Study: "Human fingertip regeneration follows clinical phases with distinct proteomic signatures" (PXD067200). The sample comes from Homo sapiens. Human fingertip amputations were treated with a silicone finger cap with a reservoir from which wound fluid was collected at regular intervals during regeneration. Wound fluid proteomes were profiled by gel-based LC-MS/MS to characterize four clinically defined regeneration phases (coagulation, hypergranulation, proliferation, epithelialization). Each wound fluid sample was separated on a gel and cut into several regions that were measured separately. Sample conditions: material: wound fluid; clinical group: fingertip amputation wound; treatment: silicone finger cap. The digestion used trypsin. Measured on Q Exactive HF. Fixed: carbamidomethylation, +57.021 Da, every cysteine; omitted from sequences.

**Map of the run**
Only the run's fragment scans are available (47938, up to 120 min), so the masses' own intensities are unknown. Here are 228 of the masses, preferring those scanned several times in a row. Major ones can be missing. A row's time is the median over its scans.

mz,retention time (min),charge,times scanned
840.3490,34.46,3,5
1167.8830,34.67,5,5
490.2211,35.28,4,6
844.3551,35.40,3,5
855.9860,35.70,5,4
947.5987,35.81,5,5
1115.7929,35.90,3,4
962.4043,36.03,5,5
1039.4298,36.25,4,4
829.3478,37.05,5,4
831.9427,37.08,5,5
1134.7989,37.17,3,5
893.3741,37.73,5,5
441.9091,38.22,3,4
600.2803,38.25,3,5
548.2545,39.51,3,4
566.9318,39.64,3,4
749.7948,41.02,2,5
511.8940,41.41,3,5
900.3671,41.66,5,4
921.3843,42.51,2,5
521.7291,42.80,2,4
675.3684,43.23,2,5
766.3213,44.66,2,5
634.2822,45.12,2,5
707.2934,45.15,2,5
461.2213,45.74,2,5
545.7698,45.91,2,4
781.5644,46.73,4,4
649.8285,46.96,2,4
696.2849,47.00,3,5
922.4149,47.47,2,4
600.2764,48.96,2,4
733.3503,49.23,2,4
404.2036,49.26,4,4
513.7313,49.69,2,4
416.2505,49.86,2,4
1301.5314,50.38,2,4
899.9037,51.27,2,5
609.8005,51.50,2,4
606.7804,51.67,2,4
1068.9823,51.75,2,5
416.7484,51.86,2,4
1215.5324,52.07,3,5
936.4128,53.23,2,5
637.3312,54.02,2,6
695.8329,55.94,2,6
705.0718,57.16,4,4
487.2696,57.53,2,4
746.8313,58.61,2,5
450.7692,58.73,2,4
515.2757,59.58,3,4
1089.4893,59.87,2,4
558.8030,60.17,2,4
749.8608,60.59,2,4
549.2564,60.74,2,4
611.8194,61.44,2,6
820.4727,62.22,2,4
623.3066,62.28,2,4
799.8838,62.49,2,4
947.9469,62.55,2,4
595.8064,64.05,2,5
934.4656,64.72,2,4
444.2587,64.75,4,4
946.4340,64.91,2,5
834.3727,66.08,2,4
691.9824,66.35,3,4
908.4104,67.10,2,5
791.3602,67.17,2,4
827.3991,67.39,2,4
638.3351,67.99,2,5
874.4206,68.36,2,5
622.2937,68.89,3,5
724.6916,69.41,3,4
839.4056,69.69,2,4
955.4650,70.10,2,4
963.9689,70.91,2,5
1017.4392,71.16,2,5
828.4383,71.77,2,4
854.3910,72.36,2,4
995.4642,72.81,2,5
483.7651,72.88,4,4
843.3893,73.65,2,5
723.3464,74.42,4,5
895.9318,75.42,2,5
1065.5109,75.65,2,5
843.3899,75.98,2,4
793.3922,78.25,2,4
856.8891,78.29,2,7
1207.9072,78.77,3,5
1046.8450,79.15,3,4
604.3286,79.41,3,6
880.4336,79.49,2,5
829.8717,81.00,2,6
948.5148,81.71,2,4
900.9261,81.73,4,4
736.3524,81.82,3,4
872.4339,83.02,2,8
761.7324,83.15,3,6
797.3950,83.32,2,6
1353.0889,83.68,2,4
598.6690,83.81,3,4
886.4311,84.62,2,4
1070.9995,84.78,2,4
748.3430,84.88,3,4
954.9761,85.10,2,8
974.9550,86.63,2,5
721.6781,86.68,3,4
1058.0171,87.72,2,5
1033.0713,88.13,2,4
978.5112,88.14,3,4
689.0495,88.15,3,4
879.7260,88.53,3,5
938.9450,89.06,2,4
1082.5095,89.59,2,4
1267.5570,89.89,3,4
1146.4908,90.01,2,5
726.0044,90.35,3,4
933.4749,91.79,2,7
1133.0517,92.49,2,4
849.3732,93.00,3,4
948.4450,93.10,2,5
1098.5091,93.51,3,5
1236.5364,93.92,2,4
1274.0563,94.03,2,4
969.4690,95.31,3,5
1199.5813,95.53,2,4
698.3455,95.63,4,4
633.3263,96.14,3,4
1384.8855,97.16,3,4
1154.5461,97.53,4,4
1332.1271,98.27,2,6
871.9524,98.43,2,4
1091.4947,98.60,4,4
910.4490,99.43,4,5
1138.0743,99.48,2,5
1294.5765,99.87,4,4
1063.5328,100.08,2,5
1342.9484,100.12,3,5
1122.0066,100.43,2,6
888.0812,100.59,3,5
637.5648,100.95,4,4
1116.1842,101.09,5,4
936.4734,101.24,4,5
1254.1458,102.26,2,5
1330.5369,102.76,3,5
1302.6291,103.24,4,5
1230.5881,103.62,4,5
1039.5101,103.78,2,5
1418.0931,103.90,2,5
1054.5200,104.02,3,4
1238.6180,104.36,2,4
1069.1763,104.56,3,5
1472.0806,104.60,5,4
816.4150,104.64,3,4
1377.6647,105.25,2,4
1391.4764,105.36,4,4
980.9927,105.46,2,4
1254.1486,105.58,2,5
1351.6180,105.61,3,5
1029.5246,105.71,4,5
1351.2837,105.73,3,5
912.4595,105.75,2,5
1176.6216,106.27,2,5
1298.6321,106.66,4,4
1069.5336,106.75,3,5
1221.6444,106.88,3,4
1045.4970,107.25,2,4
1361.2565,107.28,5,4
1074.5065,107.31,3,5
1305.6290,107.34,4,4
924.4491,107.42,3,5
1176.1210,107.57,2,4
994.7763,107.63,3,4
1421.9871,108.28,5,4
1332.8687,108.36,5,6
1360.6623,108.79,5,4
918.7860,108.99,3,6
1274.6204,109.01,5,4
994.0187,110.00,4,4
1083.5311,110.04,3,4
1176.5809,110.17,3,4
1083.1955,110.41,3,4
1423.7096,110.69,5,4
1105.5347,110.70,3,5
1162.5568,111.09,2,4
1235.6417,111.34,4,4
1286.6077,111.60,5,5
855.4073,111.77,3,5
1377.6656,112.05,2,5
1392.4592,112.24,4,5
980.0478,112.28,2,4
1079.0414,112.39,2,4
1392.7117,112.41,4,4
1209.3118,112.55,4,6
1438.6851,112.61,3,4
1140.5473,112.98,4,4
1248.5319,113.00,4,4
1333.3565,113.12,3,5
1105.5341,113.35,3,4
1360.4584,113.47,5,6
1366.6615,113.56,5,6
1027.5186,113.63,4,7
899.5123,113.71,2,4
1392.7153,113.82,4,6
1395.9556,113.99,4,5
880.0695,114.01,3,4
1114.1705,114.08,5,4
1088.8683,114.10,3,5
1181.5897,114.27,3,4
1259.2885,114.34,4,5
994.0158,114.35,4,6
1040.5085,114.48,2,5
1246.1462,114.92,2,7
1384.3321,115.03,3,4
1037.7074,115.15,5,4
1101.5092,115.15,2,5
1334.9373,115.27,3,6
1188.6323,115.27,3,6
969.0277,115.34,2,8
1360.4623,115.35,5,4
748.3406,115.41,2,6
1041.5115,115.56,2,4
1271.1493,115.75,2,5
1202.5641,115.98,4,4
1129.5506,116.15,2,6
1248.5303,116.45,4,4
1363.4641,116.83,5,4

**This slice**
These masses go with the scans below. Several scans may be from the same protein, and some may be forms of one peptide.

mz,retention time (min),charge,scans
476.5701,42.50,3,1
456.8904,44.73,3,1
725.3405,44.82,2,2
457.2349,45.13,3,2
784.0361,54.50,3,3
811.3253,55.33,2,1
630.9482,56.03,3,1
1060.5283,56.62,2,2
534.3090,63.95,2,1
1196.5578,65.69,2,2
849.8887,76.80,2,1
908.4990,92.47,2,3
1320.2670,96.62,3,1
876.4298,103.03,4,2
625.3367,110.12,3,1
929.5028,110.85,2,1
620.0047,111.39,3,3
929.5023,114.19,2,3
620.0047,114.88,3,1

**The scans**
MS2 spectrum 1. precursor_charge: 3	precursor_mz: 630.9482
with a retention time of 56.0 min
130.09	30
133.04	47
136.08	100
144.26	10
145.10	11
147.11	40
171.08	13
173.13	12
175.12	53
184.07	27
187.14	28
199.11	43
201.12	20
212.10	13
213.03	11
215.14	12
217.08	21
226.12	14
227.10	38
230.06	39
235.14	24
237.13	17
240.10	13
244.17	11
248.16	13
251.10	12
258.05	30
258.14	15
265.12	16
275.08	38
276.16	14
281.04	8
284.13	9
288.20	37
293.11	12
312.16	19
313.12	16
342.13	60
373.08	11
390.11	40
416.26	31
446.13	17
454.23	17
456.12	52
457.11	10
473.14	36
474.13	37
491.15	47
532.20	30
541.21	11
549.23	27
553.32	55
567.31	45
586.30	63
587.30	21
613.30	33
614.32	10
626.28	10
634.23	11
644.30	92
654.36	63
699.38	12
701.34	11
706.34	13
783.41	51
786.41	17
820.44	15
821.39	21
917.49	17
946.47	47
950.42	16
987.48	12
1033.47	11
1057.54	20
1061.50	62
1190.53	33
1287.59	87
Explained peaks: a1 at 133.04, Imm-Y at 136.08, y1 at 175.12, internal-TI-28 at 187.14, internal-PE-28 at 199.11, internal-TI at 215.14, internal-DT at 217.08, internal-PE at 227.10, b2-17 at 258.05, internal-YE-28 at 265.12, b2 at 275.08, y2 at 288.20, internal-YE at 293.11, internal-PED at 342.13, b3-17 at 373.08, b3 at 390.11, y3 at 416.26, b4-18 at 473.14, b4-17 at 474.13, b4 at 491.15, y4 at 553.32, internal-PEDYE at 634.23, y10(2+) at 644.30, y5 at 654.36, y6 at 783.41, y7 at 946.47, y8 at 1061.50, y9 at 1190.53, y10 at 1287.59
Putative peptide: CNDTIPEDYETHQLR (very strong)
From: Cartilage oligomeric matrix protein (COMP, P49747)

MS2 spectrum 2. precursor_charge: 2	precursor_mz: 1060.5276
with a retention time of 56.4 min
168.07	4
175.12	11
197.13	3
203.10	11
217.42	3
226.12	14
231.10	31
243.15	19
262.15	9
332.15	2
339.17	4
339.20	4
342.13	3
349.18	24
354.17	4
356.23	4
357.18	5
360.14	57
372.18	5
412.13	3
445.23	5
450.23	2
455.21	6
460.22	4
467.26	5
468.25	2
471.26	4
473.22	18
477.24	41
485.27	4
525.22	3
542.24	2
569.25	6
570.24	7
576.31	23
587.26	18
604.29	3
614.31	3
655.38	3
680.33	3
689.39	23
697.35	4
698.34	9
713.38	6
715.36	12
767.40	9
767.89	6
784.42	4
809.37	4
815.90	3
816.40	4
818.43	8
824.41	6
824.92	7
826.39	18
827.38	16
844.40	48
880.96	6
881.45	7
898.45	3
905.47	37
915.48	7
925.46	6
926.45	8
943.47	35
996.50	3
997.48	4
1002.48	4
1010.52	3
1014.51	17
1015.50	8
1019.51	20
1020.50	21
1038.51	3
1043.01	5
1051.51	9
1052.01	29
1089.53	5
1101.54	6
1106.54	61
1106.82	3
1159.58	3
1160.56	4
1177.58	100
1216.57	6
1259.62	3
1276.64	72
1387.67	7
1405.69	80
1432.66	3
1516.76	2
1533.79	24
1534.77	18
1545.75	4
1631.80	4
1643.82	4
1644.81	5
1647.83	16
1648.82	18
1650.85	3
Explained peaks: y1 at 175.12, a2 at 203.10, b2 at 231.10, internal-NK at 243.15, y2 at 262.15, y3-17 at 332.15, internal-ELN-18 at 339.17, b3-18 at 342.13, y3 at 349.18, internal-LNK at 356.23, internal-ELN at 357.18, b3 at 360.14, internal-EEL at 372.18, a4 at 445.23, b4-18 at 455.21, y4-17 at 460.22, b4 at 473.22, y4 at 477.24, internal-ELNK at 485.27, b5-18 at 569.25, b5-17 at 570.24, y5 at 576.31, b5 at 587.26, y6 at 689.39, b6-18 at 697.35, b6-17 at 698.34, b6 at 715.36, y14(2+) at 767.40, y15-17(2+) at 815.90, a7 at 816.40, y7 at 818.43, y15(2+) at 824.41, y15(2+) isotope at 824.92, b7-18 at 826.39, b7-17 at 827.38, b7 at 844.40, y16(2+) at 880.96, y16(2+) isotope at 881.45, y8 at 905.47, a8 at 915.48, b8-18 at 925.46, b8-17 at 926.45, b8 at 943.47, b9-18 at 996.50, b9-17 at 997.48, y9-17 at 1002.48, b9 at 1014.51, y9 at 1019.51, y9 isotope at 1020.50, parent-18(2+) at 1051.51, parent-17(2+) at 1052.01, b10 at 1101.54, y10 at 1106.54, y11-18 at 1159.58, y11-17 at 1160.56, y11 at 1177.58, y12-17 at 1259.62, y12 at 1276.64, y13-18 at 1387.67, y13 at 1405.69, y14-17 at 1516.76, y14 at 1533.79, b15 at 1643.82, b15 isotope at 1644.81, y15 at 1647.83, y15 isotope at 1648.82
Putative peptide: TEELNKEVASNSELVQSSR (very strong)
From: Keratin, type I cytoskeletal 16 (KRT16, P08779) (or a close relative)

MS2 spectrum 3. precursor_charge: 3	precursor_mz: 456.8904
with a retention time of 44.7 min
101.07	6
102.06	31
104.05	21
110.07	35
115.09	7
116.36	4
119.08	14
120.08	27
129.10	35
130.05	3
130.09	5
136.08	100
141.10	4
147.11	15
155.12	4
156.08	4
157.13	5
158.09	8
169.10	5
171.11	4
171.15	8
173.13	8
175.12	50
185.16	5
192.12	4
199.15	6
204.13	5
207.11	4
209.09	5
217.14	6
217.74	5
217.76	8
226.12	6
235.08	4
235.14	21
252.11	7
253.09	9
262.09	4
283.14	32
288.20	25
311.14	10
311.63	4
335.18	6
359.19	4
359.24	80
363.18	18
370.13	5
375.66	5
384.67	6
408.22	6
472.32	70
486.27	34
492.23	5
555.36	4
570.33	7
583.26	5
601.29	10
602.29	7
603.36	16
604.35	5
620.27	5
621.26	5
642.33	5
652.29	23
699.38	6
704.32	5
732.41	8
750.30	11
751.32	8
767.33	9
Explained peaks: Imm-E at 102.06, Imm-M at 104.05, Imm-H at 110.07, y1-17 at 158.09, y1 at 175.12, b2-17 at 209.09, b2 at 226.12, y2 at 288.20, b5(2+) at 311.14, a3 at 335.18, y3 at 359.24, b3 at 363.18, b6(2+) at 375.66, y4 at 472.32, b4 at 492.23, y5-64 at 555.36, b5 at 621.26, b6 at 750.30
Putative peptide: KN[-17.0265]HEEEM[+15.9949]LALR (moderate)
From: Keratin, type I cytoskeletal 16 (KRT16, P08779) (or a close relative), if the peptide is right

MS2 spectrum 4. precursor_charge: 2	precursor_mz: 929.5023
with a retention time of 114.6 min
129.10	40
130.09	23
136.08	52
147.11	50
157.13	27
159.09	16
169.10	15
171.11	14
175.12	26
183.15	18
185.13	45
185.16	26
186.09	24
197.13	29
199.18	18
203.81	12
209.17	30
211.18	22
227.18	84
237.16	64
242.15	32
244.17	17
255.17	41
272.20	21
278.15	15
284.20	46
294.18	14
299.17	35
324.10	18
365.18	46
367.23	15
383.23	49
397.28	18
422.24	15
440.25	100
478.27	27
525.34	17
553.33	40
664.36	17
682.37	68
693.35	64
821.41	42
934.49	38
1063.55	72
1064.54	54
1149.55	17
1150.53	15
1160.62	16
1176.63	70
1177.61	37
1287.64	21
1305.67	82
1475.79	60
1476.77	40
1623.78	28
Explained peaks: y1-18 at 129.10, y1-17 at 130.09, y1 at 147.11, internal-GL at 171.11, internal-QG at 186.09, a2 at 227.18, b2-18 at 237.16, internal-LQ at 242.15, b2 at 255.17, y2 at 278.15, internal-LQG at 299.17, y3 at 365.18, b3 at 383.23, b4-18 at 422.24, b4 at 440.25, y4 at 478.27, a5 at 525.34, b5 at 553.33, b6-18 at 664.36, b6 at 682.37, y6 at 693.35, y7 at 821.41, y8 at 934.49, y9 at 1063.55, y10 at 1176.63, y11-18 at 1287.64, y11 at 1305.67, y13 at 1475.79, b13-17 at 1476.77
Putative peptide: [+42.0106]-VLQGLEIELQSQLSMK (strong)
From: Keratin, type I cytoskeletal 16 (KRT16, P08779) (or a close relative)

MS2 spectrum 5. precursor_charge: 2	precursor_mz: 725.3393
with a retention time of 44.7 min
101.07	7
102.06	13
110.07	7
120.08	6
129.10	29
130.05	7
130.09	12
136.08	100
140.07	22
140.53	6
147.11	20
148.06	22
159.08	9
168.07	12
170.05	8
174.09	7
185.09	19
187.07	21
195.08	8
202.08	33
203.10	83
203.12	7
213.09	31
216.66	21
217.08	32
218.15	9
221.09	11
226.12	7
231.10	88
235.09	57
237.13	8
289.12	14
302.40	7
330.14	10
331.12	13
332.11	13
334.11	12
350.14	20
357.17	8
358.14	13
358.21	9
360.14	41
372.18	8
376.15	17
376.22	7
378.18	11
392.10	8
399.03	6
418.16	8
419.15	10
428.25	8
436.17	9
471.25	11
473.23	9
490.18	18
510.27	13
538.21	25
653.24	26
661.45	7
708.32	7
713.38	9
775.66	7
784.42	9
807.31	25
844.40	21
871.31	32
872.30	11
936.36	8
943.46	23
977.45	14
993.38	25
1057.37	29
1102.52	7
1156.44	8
Relative to scan 2, the neutral mass is about 670.38 Da lighter. The peaks in common include that scan's b2, b3, b4, b7 and b8. Moved by the same mass: scan 2's y8 to 235.09 (y2 here), y10 to 436.17 (y4 here), y15 to 977.45 (y9 here).
Explained peaks: Imm-E at 102.06, y1-18 at 130.05, y1 at 148.06, a2 at 203.10, b2-18 at 213.09, y2-18 at 217.08, b2 at 231.10, y2 at 235.09, internal-SNS at 289.12, y3-18 at 331.12, y3-17 at 332.11, internal-ELN at 357.17, b3 at 360.14, y4-18 at 418.16, y4-17 at 419.15, y4 at 436.17, internal-NKEV at 471.25, b4 at 473.23, y5-17 at 490.18, b7 at 844.40, b8 at 943.46, y9 at 977.45
Putative peptide: TEELNKEVASNSE (very strong)
From: Keratin, type I cytoskeletal 16 (KRT16, P08779) (or a close relative)

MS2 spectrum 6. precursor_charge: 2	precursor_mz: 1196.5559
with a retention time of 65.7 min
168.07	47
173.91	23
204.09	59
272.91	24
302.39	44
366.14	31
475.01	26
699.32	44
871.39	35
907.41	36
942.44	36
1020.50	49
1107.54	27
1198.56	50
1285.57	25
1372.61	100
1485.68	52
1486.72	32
Explained peaks: b6 at 699.32, y8 at 871.39, b8 at 907.41, y9 at 942.44, b9 at 1020.50, b10 at 1107.54, y11 at 1198.56, y12 at 1285.57, y13 at 1372.61, y14 at 1485.68
Putative peptide: [+42.0106]-LLEGEDAHLSSQQASGQSYSSR (very weak)
From: Keratin, type I cytoskeletal 16 (KRT16, P08779) (or a close relative), if the peptide is right

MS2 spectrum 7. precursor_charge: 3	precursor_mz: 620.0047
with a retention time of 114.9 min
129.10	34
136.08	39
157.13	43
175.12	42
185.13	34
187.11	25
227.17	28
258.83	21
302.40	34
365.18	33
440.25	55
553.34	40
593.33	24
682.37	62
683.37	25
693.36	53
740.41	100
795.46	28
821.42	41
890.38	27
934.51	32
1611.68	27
Same neutral mass as scan 4, in a different charge state and at about the same time. Shared peaks include scan 4's b4, b5, b6, y3, y6, y7 and y8.
Explained peaks: y1-18 at 129.10, a2 at 227.17, y3 at 365.18, b4 at 440.25, b5 at 553.34, b6 at 682.37, y6 at 693.36, b7 at 795.46, y7 at 821.42, y8 at 934.51
Putative peptide: [+42.0106]-VLQGLEIELQSQLSMK (strong)
From: Keratin, type I cytoskeletal 16 (KRT16, P08779) (or a close relative)

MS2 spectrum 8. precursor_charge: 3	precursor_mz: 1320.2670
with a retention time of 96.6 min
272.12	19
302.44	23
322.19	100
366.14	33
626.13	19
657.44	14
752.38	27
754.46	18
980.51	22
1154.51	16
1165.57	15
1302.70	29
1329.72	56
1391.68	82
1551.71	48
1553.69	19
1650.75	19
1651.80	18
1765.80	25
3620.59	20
Explained peaks: b3 at 272.12, y2 at 322.19, y6 at 752.38, y8 at 980.51, y10 at 1165.57, y12 at 1391.68, y13 at 1551.71, b28(2+) at 1553.69, y15 at 1765.80
Putative peptide: DGVGDVCQDDFDADKVVDKIDVCPENAEVTLTDFR picked at isotope +2 (strong)
From: Cartilage oligomeric matrix protein (COMP, P49747)

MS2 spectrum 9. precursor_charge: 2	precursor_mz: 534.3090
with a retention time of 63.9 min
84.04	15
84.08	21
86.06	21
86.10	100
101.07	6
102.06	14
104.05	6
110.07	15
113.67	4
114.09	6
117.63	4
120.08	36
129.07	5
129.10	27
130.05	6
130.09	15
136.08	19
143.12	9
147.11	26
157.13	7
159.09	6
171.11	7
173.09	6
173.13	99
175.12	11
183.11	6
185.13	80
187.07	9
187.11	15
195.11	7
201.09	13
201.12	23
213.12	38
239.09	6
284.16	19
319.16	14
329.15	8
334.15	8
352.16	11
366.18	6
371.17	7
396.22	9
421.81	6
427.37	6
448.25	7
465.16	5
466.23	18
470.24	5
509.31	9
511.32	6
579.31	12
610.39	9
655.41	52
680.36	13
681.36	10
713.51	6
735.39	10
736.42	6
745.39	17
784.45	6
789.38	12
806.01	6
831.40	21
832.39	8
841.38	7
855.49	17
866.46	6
Explained peaks: Imm-E-18 at 84.04, Imm-K-17 at 84.08, a1 at 86.06, Imm-L/I at 86.10, Imm-Q at 101.07, Imm-E at 102.06, y1-18 at 129.10, y1-17 at 130.09, y1 at 147.11, a2 at 185.13, b2-18 at 195.11, b2 at 213.12, b3 at 284.16, internal-PGIQ at 396.22, internal-PGIQL at 509.31, y6 at 655.41, b7 at 680.36, y7 at 784.45, y8 at 855.49
Putative peptide: [+42.0106]-AVAEPGIQLK (moderate)
From: Cartilage oligomeric matrix protein (COMP, P49747) (or a close relative), if the peptide is right

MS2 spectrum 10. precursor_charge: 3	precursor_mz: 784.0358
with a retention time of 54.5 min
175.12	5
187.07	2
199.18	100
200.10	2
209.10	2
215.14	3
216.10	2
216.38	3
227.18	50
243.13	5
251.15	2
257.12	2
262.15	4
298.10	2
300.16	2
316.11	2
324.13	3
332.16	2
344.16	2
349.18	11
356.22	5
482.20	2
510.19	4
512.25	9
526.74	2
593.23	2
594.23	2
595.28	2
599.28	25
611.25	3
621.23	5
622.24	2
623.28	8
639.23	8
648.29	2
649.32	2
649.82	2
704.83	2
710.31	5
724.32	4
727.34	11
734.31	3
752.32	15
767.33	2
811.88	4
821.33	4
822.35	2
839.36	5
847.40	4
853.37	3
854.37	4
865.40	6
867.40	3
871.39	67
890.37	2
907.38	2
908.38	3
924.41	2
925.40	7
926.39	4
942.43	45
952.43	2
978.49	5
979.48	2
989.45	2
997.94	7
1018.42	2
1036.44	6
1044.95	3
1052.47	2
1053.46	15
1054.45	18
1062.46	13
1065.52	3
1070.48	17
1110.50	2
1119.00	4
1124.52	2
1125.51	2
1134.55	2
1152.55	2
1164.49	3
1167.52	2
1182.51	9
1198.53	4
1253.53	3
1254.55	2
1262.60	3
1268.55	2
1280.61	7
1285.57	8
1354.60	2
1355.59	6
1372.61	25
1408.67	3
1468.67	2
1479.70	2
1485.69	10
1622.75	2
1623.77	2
Explained peaks: y1 at 175.12, internal-EG at 187.07, a2 at 199.18, internal-QA at 200.10, internal-AH at 209.10, internal-LE-28 at 215.14, internal-SQ at 216.10, b2 at 227.18, internal-LE at 243.13, internal-HL at 251.15, internal-QQ at 257.12, y2 at 262.15, internal-EGE-18 at 298.10, internal-LEG at 300.16, internal-EGE at 316.11, internal-DAH at 324.13, y3-17 at 332.16, internal-SQQ at 344.16, y3 at 349.18, b3 at 356.22, y4 at 512.25, y10-18(2+) at 526.74, y5 at 599.28, b13(2+) at 704.83, y6-17 at 710.31, y6 at 727.34, y7-17 at 767.33, y15(2+) at 811.88, y16(2+) at 847.40, y8-18 at 853.37, y8-17 at 854.37, b8 at 865.40, y8 at 871.39, y9-18 at 924.41, y9-17 at 925.40, y9 at 942.43, b9 at 978.49, y19(2+) at 997.94, y10-18 at 1052.47, y10-17 at 1053.46, y20(2+) at 1062.46, b10 at 1065.52, y10 at 1070.48, y21-17(2+) at 1110.50, y21(2+) at 1119.00, b11 at 1152.55, b12-18 at 1262.60, y12-17 at 1268.55, b12 at 1280.61, y12 at 1285.57, y13-18 at 1354.60, y13-17 at 1355.59, y13 at 1372.61, b13 at 1408.67, y14-17 at 1468.67, b14 at 1479.70, y14 at 1485.69, y15 at 1622.75, b16 at 1623.77
Putative peptide: LLEGEDAHLSSQQASGQSYSSR (very strong)
From: Keratin, type I cytoskeletal 16 (KRT16, P08779) (or a close relative)

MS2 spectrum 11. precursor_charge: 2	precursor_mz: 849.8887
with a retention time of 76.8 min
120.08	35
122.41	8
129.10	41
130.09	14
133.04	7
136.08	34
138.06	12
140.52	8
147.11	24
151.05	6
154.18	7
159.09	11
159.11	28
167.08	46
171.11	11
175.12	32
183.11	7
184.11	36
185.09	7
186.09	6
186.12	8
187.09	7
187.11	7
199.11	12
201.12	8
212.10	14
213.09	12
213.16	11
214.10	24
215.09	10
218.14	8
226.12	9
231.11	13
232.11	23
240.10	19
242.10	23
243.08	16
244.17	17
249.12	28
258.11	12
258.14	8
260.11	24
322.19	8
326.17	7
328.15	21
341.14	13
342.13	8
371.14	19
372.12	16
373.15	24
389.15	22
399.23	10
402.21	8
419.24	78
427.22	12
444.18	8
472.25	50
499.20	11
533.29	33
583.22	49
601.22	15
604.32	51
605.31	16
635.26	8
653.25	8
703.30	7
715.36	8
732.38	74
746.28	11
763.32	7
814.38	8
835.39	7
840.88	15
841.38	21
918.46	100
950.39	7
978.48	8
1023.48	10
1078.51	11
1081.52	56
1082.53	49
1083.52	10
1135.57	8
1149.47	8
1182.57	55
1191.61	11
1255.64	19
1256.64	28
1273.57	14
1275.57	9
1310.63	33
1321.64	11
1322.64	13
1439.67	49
Explained peaks: Imm-F at 120.08, Imm-Y at 136.08, Imm-W at 159.09, y1 at 175.12, internal-NP-28 at 184.11, internal-NP at 212.10, a2 at 232.11, internal-EQ-18 at 240.10, b2-18 at 242.10, b2-17 at 243.08, internal-EQ at 258.11, b2 at 260.11, y2 at 322.19, b3-18 at 371.14, b3-17 at 372.12, b3 at 389.15, y3-17 at 402.21, y3 at 419.24, b4-18 at 499.20, y4 at 533.29, b5-17 at 601.22, y5 at 604.32, y6-17 at 715.36, y6 at 732.38, b6-18 at 763.32, parent-18(2+) at 840.88, parent-17(2+) at 841.38, y7 at 918.46, b7-17 at 950.39, y8 at 1081.52, b9-17 at 1149.47, y9 at 1182.57, y10 at 1310.63, y11 at 1439.67
Putative peptide: QMEQTYWQANPFR (very strong)
From: Cartilage oligomeric matrix protein (COMP, P49747)

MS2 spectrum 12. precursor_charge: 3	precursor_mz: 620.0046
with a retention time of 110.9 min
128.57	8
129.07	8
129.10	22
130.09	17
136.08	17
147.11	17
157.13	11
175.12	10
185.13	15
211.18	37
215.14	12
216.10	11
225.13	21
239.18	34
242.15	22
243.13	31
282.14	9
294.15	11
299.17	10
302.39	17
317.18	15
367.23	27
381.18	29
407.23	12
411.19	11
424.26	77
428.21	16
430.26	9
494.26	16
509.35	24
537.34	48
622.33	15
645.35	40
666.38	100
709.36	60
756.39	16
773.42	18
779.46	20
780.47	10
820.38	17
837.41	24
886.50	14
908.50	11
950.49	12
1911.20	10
Explained peaks: y1-18 at 129.10, y1-17 at 130.09, y1 at 147.11, a2 at 211.18, internal-LE-28 at 215.14, internal-QS at 216.10, internal-LE-18 at 225.13, b2 at 239.18, internal-LQ at 242.15, internal-LE at 243.13, y2 at 294.15, internal-LQG at 299.17, y3-64 at 317.18, b3 at 367.23, y3 at 381.18, b4-17 at 407.23, b4 at 424.26, internal-QGLE at 428.21, y4-64 at 430.26, y4 at 494.26, a5 at 509.35, b5 at 537.34, y5 at 622.33, y6-64 at 645.35, b6 at 666.38, y6 at 709.36, b7 at 779.46, y7-17 at 820.38, y7 at 837.41, y8-64 at 886.50, b8 at 908.50, y8 at 950.49
Putative peptide: [+26.0157]-VLQGLEIELQSQLSM[+15.9949]K (strong)
From: Keratin, type I cytoskeletal 16 (KRT16, P08779) (or a close relative)

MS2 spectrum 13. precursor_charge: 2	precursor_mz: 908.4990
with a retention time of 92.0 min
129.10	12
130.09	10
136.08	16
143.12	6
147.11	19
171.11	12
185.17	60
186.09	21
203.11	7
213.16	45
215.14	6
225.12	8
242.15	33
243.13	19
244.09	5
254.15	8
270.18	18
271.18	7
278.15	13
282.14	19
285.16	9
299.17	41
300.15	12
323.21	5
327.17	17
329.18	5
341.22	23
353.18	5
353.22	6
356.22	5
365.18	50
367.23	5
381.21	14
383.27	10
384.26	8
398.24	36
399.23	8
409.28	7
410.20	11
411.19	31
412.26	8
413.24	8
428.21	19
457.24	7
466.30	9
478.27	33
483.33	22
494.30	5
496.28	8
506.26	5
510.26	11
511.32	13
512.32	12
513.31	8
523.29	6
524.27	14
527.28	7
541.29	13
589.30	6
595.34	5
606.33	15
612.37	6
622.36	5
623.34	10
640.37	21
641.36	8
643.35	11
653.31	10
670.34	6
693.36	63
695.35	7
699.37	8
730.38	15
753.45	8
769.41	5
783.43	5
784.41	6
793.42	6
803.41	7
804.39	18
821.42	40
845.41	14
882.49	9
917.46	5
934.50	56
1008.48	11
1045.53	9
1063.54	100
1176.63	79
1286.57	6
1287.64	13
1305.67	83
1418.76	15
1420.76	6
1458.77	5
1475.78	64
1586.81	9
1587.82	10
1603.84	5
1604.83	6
Compared with scan 4, the neutral mass is about 42.01 Da lighter. Recurring here: scan 4's y4, y6, y7, y8, y9, y10, y11 and y13. Moved by the same mass: scan 4's b2 to 213.16, b3 to 341.22, b4 to 398.24, b5 to 511.32, b6 to 640.37.
Explained peaks: y1-18 at 129.10, y1-17 at 130.09, internal-GL-28 at 143.12, y1 at 147.11, internal-GL at 171.11, a2 at 185.17, internal-QG at 186.09, b2 at 213.16, internal-LE-28 at 215.14, internal-LE-18 at 225.12, internal-LQ at 242.15, internal-LE at 243.13, y2 at 278.15, internal-LQG at 299.17, b3-18 at 323.21, internal-LQS at 329.18, b3 at 341.22, internal-LEI at 356.22, y3 at 365.18, b4-17 at 381.21, b4 at 398.24, internal-LQGL at 412.26, internal-GLEI at 413.24, internal-QGLE at 428.21, internal-LQSQ at 457.24, y4 at 478.27, a5 at 483.33, b5-17 at 494.30, b5 at 511.32, y5-17 at 589.30, y5 at 606.33, a6 at 612.37, b6-18 at 622.36, b6-17 at 623.34, b6 at 640.37, y6 at 693.36, b7 at 753.45, y14-18(2+) at 793.42, y7-18 at 803.41, y7-17 at 804.39, y7 at 821.42, b8 at 882.49, y8 at 934.50, y9-18 at 1045.53, y9 at 1063.54, y10 at 1176.63, y11 at 1305.67, y12 at 1418.76, y13 at 1475.78, y14-17 at 1586.81, y14-17 isotope at 1587.82, y14 at 1603.84
Putative peptide: VLQGLEIELQSQLSMK (very strong)
From: Keratin, type I cytoskeletal 16 (KRT16, P08779) (or a close relative)

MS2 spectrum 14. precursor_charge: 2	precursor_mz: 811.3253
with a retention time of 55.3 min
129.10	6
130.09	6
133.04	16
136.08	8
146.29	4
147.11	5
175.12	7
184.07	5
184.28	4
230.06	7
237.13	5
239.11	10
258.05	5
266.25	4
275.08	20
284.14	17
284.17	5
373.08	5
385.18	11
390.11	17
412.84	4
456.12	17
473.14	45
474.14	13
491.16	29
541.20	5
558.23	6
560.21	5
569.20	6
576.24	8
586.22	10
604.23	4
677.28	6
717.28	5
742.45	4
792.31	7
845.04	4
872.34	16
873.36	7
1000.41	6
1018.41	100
Compared with scan 1, the neutral mass is about 269.19 Da lighter. The peaks in common include that scan's b2, b3 and b4. Shifted by that mass: that scan's y4 to 284.14 (y2 here), y5 to 385.18 (y3 here), y7 to 677.28 (y5 here), y8 to 792.31 (y6 here), y10 to 1018.41 (y8 here).
Explained peaks: a1 at 133.04, Imm-Y at 136.08, internal-TH at 239.11, b2-17 at 258.05, b2 at 275.08, y2 at 284.14, b3-17 at 373.08, y3 at 385.18, b3 at 390.11, b4-18 at 473.14, b4-17 at 474.14, b4 at 491.16, a5 at 576.24, b5-18 at 586.22, b5 at 604.23, y5 at 677.28, y6 at 792.31, y8-18 at 1000.41, y8 at 1018.41
Putative peptide: CNDTIPEDYETHQ (very strong)
From: Cartilage oligomeric matrix protein (COMP, P49747)

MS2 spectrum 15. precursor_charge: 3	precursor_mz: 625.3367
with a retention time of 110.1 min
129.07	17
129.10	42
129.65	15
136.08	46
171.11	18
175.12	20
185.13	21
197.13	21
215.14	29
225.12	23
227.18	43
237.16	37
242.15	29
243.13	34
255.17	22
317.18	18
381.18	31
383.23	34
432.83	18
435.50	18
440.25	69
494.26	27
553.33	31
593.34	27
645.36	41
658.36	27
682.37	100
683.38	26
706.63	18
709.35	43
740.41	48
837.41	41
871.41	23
Against scan 7, the neutral mass is about 16.00 Da heavier. The peaks in common include scan 7's b4, b5 and b6. Moved by the same mass: that scan's y3 to 381.18, y6 to 709.35, y7 to 837.41.
Explained peaks: y1-18 at 129.10, internal-GL at 171.11, internal-LE-28 at 215.14, internal-LE-18 at 225.12, a2 at 227.18, b2-18 at 237.16, internal-LQ at 242.15, internal-LE at 243.13, b2 at 255.17, y3-64 at 317.18, y3 at 381.18, b3 at 383.23, b4 at 440.25, y4 at 494.26, b5 at 553.33, b6 at 682.37, y6 at 709.35, y7 at 837.41
Putative peptide: [+42.0106]-VLQGLEIELQSQLSM[+15.9949]K (strong)
From: Keratin, type I cytoskeletal 16 (KRT16, P08779) (or a close relative)

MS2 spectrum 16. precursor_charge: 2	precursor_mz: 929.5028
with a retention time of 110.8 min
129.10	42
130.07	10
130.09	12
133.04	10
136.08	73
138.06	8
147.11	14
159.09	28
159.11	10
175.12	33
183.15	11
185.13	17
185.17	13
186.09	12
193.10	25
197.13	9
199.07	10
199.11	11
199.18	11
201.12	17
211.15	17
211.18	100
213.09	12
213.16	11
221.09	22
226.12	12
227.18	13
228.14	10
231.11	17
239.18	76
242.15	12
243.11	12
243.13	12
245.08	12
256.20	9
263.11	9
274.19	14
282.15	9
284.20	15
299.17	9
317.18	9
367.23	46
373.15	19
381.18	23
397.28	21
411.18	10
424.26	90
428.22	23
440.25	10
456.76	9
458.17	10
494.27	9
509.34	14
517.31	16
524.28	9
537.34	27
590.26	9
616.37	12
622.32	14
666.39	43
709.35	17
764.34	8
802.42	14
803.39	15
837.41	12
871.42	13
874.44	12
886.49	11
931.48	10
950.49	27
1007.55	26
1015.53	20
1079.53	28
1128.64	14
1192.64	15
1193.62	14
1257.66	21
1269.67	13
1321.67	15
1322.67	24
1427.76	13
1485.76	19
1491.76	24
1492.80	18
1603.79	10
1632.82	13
The same neutral mass as scan 12, in a different charge state and at about the same time. Shared peaks include scan 12's b6, y1, y3, y4, y5, y6, y7 and y8.
Explained peaks: y1-18 at 129.10, y1-17 at 130.09, y1 at 147.11, a2 at 211.18, b2 at 239.18, internal-LQG at 299.17, y3-64 at 317.18, b3 at 367.23, y3 at 381.18, b4 at 424.26, internal-QGLE at 428.22, y4 at 494.27, a5 at 509.34, b5 at 537.34, y5 at 622.32, b6 at 666.39, y6 at 709.35, y7 at 837.41, y8-64 at 886.49, y8 at 950.49, y9 at 1079.53, y10 at 1192.64, y11-64 at 1257.66, y11 at 1321.67, y11 isotope at 1322.67, y13 at 1491.76
Putative peptide: [+26.0157]-VLQGLEIELQSQLSM[+15.9949]K (strong)
From: Keratin, type I cytoskeletal 16 (KRT16, P08779) (or a close relative)

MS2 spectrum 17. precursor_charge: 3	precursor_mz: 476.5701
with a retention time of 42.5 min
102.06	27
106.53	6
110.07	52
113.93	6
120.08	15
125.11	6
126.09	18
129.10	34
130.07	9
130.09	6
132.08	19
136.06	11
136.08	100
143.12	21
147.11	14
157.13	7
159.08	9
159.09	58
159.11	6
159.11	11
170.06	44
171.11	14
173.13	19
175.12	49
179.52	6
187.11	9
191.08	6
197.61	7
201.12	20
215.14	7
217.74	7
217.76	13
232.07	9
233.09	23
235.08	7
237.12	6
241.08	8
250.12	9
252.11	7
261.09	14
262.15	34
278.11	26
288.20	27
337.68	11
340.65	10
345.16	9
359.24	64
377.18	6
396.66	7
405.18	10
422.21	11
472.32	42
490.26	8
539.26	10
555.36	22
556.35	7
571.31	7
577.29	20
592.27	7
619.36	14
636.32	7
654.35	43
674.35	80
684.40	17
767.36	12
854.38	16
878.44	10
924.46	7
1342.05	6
Explained peaks: Imm-E at 102.06, Imm-H at 110.07, a1 at 143.12, b1 at 171.11, y1 at 175.12, y2 at 288.20, b5(2+) at 340.65, y3 at 359.24, b6-17(2+) at 396.66, b3-17 at 405.18, b3 at 422.21, y4 at 472.32, y5-64 at 555.36, y5 at 619.36, y6-64 at 684.40
Putative peptide: [+42.0106]-KNHEEEM[+15.9949]LALR (moderate); K[+42.0106]NHEEEM[+15.9949]LALR (very weak)
From: Keratin, type I cytoskeletal 16 (KRT16, P08779) (or a close relative)

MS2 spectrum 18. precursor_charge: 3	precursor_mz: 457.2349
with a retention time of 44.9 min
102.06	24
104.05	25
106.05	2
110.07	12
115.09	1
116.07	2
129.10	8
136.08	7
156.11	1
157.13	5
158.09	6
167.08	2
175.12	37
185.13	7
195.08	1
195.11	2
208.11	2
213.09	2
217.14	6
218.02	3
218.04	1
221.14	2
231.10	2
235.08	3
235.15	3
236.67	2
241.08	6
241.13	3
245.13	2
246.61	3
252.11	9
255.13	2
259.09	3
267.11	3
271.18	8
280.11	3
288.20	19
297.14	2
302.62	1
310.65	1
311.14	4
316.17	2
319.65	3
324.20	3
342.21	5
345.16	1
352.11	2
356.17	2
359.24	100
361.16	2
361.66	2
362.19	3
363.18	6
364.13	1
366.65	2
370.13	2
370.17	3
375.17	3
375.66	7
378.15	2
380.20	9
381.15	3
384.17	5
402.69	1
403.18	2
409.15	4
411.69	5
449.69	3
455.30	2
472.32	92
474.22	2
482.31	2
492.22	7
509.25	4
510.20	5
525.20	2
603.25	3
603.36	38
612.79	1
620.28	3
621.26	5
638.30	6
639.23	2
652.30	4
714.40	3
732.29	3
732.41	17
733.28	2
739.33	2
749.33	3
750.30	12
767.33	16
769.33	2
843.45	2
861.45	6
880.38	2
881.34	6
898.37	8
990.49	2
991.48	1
Explained peaks: Imm-E at 102.06, Imm-M at 104.05, Imm-H at 110.07, internal-LA-28 at 157.13, y1-17 at 158.09, y1 at 175.12, internal-LA at 185.13, internal-ML-28 at 217.14, internal-EE-28 at 231.10, y4(2+) at 236.67, internal-EE-18 at 241.08, internal-ML at 245.13, b4-17(2+) at 246.61, internal-NH at 252.11, b4(2+) at 255.13, internal-EE at 259.09, internal-HE at 267.11, y2-17 at 271.18, y2 at 288.20, b5-18(2+) at 310.65, b5-17(2+) at 311.14, internal-MLA at 316.17, b5(2+) at 319.65, y3-17 at 342.21, y3 at 359.24, b3-18 at 362.19, b3-17 at 363.18, b6-18(2+) at 375.17, b6-17(2+) at 375.66, b3 at 380.20, internal-NHE at 381.15, b6(2+) at 384.17, b7(2+) at 449.69, y4-17 at 455.30, y4 at 472.32, b4-17 at 492.22, b4 at 509.25, internal-NHEE at 510.20, y5 at 603.36, y10-17(2+) at 612.79, b5-18 at 620.28, b5-17 at 621.26, b5 at 638.30, y6-18 at 714.40, y6 at 732.41, b6-18 at 749.33, b6-17 at 750.30, b6 at 767.33, y7-18 at 843.45, y7 at 861.45, b7-17 at 881.34, b7 at 898.37, y8 at 990.49
Putative peptide: KNHEEEMLALR (very strong)
From: Keratin, type I cytoskeletal 16 (KRT16, P08779) (or a close relative)

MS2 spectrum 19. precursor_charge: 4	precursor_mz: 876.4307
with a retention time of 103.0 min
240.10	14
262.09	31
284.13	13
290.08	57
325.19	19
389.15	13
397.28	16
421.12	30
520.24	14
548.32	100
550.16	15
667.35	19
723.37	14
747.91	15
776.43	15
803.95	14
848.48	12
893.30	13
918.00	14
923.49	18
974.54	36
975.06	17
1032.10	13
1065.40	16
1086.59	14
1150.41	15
Explained peaks: a2 at 262.09, b2 at 290.08, internal-MEQ at 389.15, b3 at 421.12, b4 at 550.16, y13(2+) at 803.95, b7 at 893.30, y15(2+) at 918.00, y16(2+) at 974.54, y18-17(2+) at 1086.59, b9 at 1150.41
Putative peptide: CEMEQQSQEYQILLDVKTRLEQEIATYR picked at isotope +1 (strong)
From: Keratin, type I cytoskeletal 16 (KRT16, P08779) (or a close relative)

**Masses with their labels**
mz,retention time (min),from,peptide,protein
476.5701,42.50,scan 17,[+42.0106]-KNHEEEM[+15.9949]LALR (site uncertain),KRT16 (or a close relative)
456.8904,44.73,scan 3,KN[-17.0265]HEEEM[+15.9949]LALR (uncertain),"KRT16 (or a close relative), if the peptide is right"
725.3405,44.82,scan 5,TEELNKEVASNSE,KRT16 (or a close relative)
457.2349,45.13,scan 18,KNHEEEMLALR,KRT16 (or a close relative)
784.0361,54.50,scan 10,LLEGEDAHLSSQQASGQSYSSR,KRT16 (or a close relative)
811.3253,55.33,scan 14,CNDTIPEDYETHQ,COMP
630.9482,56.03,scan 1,CNDTIPEDYETHQLR,COMP
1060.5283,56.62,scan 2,TEELNKEVASNSELVQSSR,KRT16 (or a close relative)
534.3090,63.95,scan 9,[+42.0106]-AVAEPGIQLK (uncertain),"COMP (or a close relative), if the peptide is right"
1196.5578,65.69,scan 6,[+42.0106]-LLEGEDAHLSSQQASGQSYSSR (only a guess),"KRT16 (or a close relative), if the peptide is right"
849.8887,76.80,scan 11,QMEQTYWQANPFR,COMP
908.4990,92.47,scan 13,VLQGLEIELQSQLSMK,KRT16 (or a close relative)
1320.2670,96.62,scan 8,DGVGDVCQDDFDADKVVDKIDVCPENAEVTLTDFR picked at isotope +2,COMP
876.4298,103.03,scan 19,CEMEQQSQEYQILLDVKTRLEQEIATYR picked at isotope +1,KRT16 (or a close relative)
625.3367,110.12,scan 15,[+42.0106]-VLQGLEIELQSQLSM[+15.9949]K,KRT16 (or a close relative)
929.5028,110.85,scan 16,[+26.0157]-VLQGLEIELQSQLSM[+15.9949]K,KRT16 (or a close relative)
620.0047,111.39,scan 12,[+26.0157]-VLQGLEIELQSQLSM[+15.9949]K,KRT16 (or a close relative)
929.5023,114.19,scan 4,[+42.0106]-VLQGLEIELQSQLSMK,KRT16 (or a close relative)
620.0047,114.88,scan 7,[+42.0106]-VLQGLEIELQSQLSMK,KRT16 (or a close relative)

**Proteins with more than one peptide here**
- Scans 1, 8, 11 and 14: 4 peptides of Cartilage oligomeric matrix protein (COMP, P49747). These scans cover residues 498-532, 616-628 and 741-755 of its 757 residues. Scan 9 may belong here too.
- Scans 2, 4, 5, 7, 10, 12, 13, 15, 16, 17, 18 and 19: 6 peptides of Keratin, type I cytoskeletal 16 (KRT16, P08779). These scans cover residues 253-263, 312-330, 339-354, 391-418 and 420-441 of its 473 residues. Scans 3 and 6 may belong here too.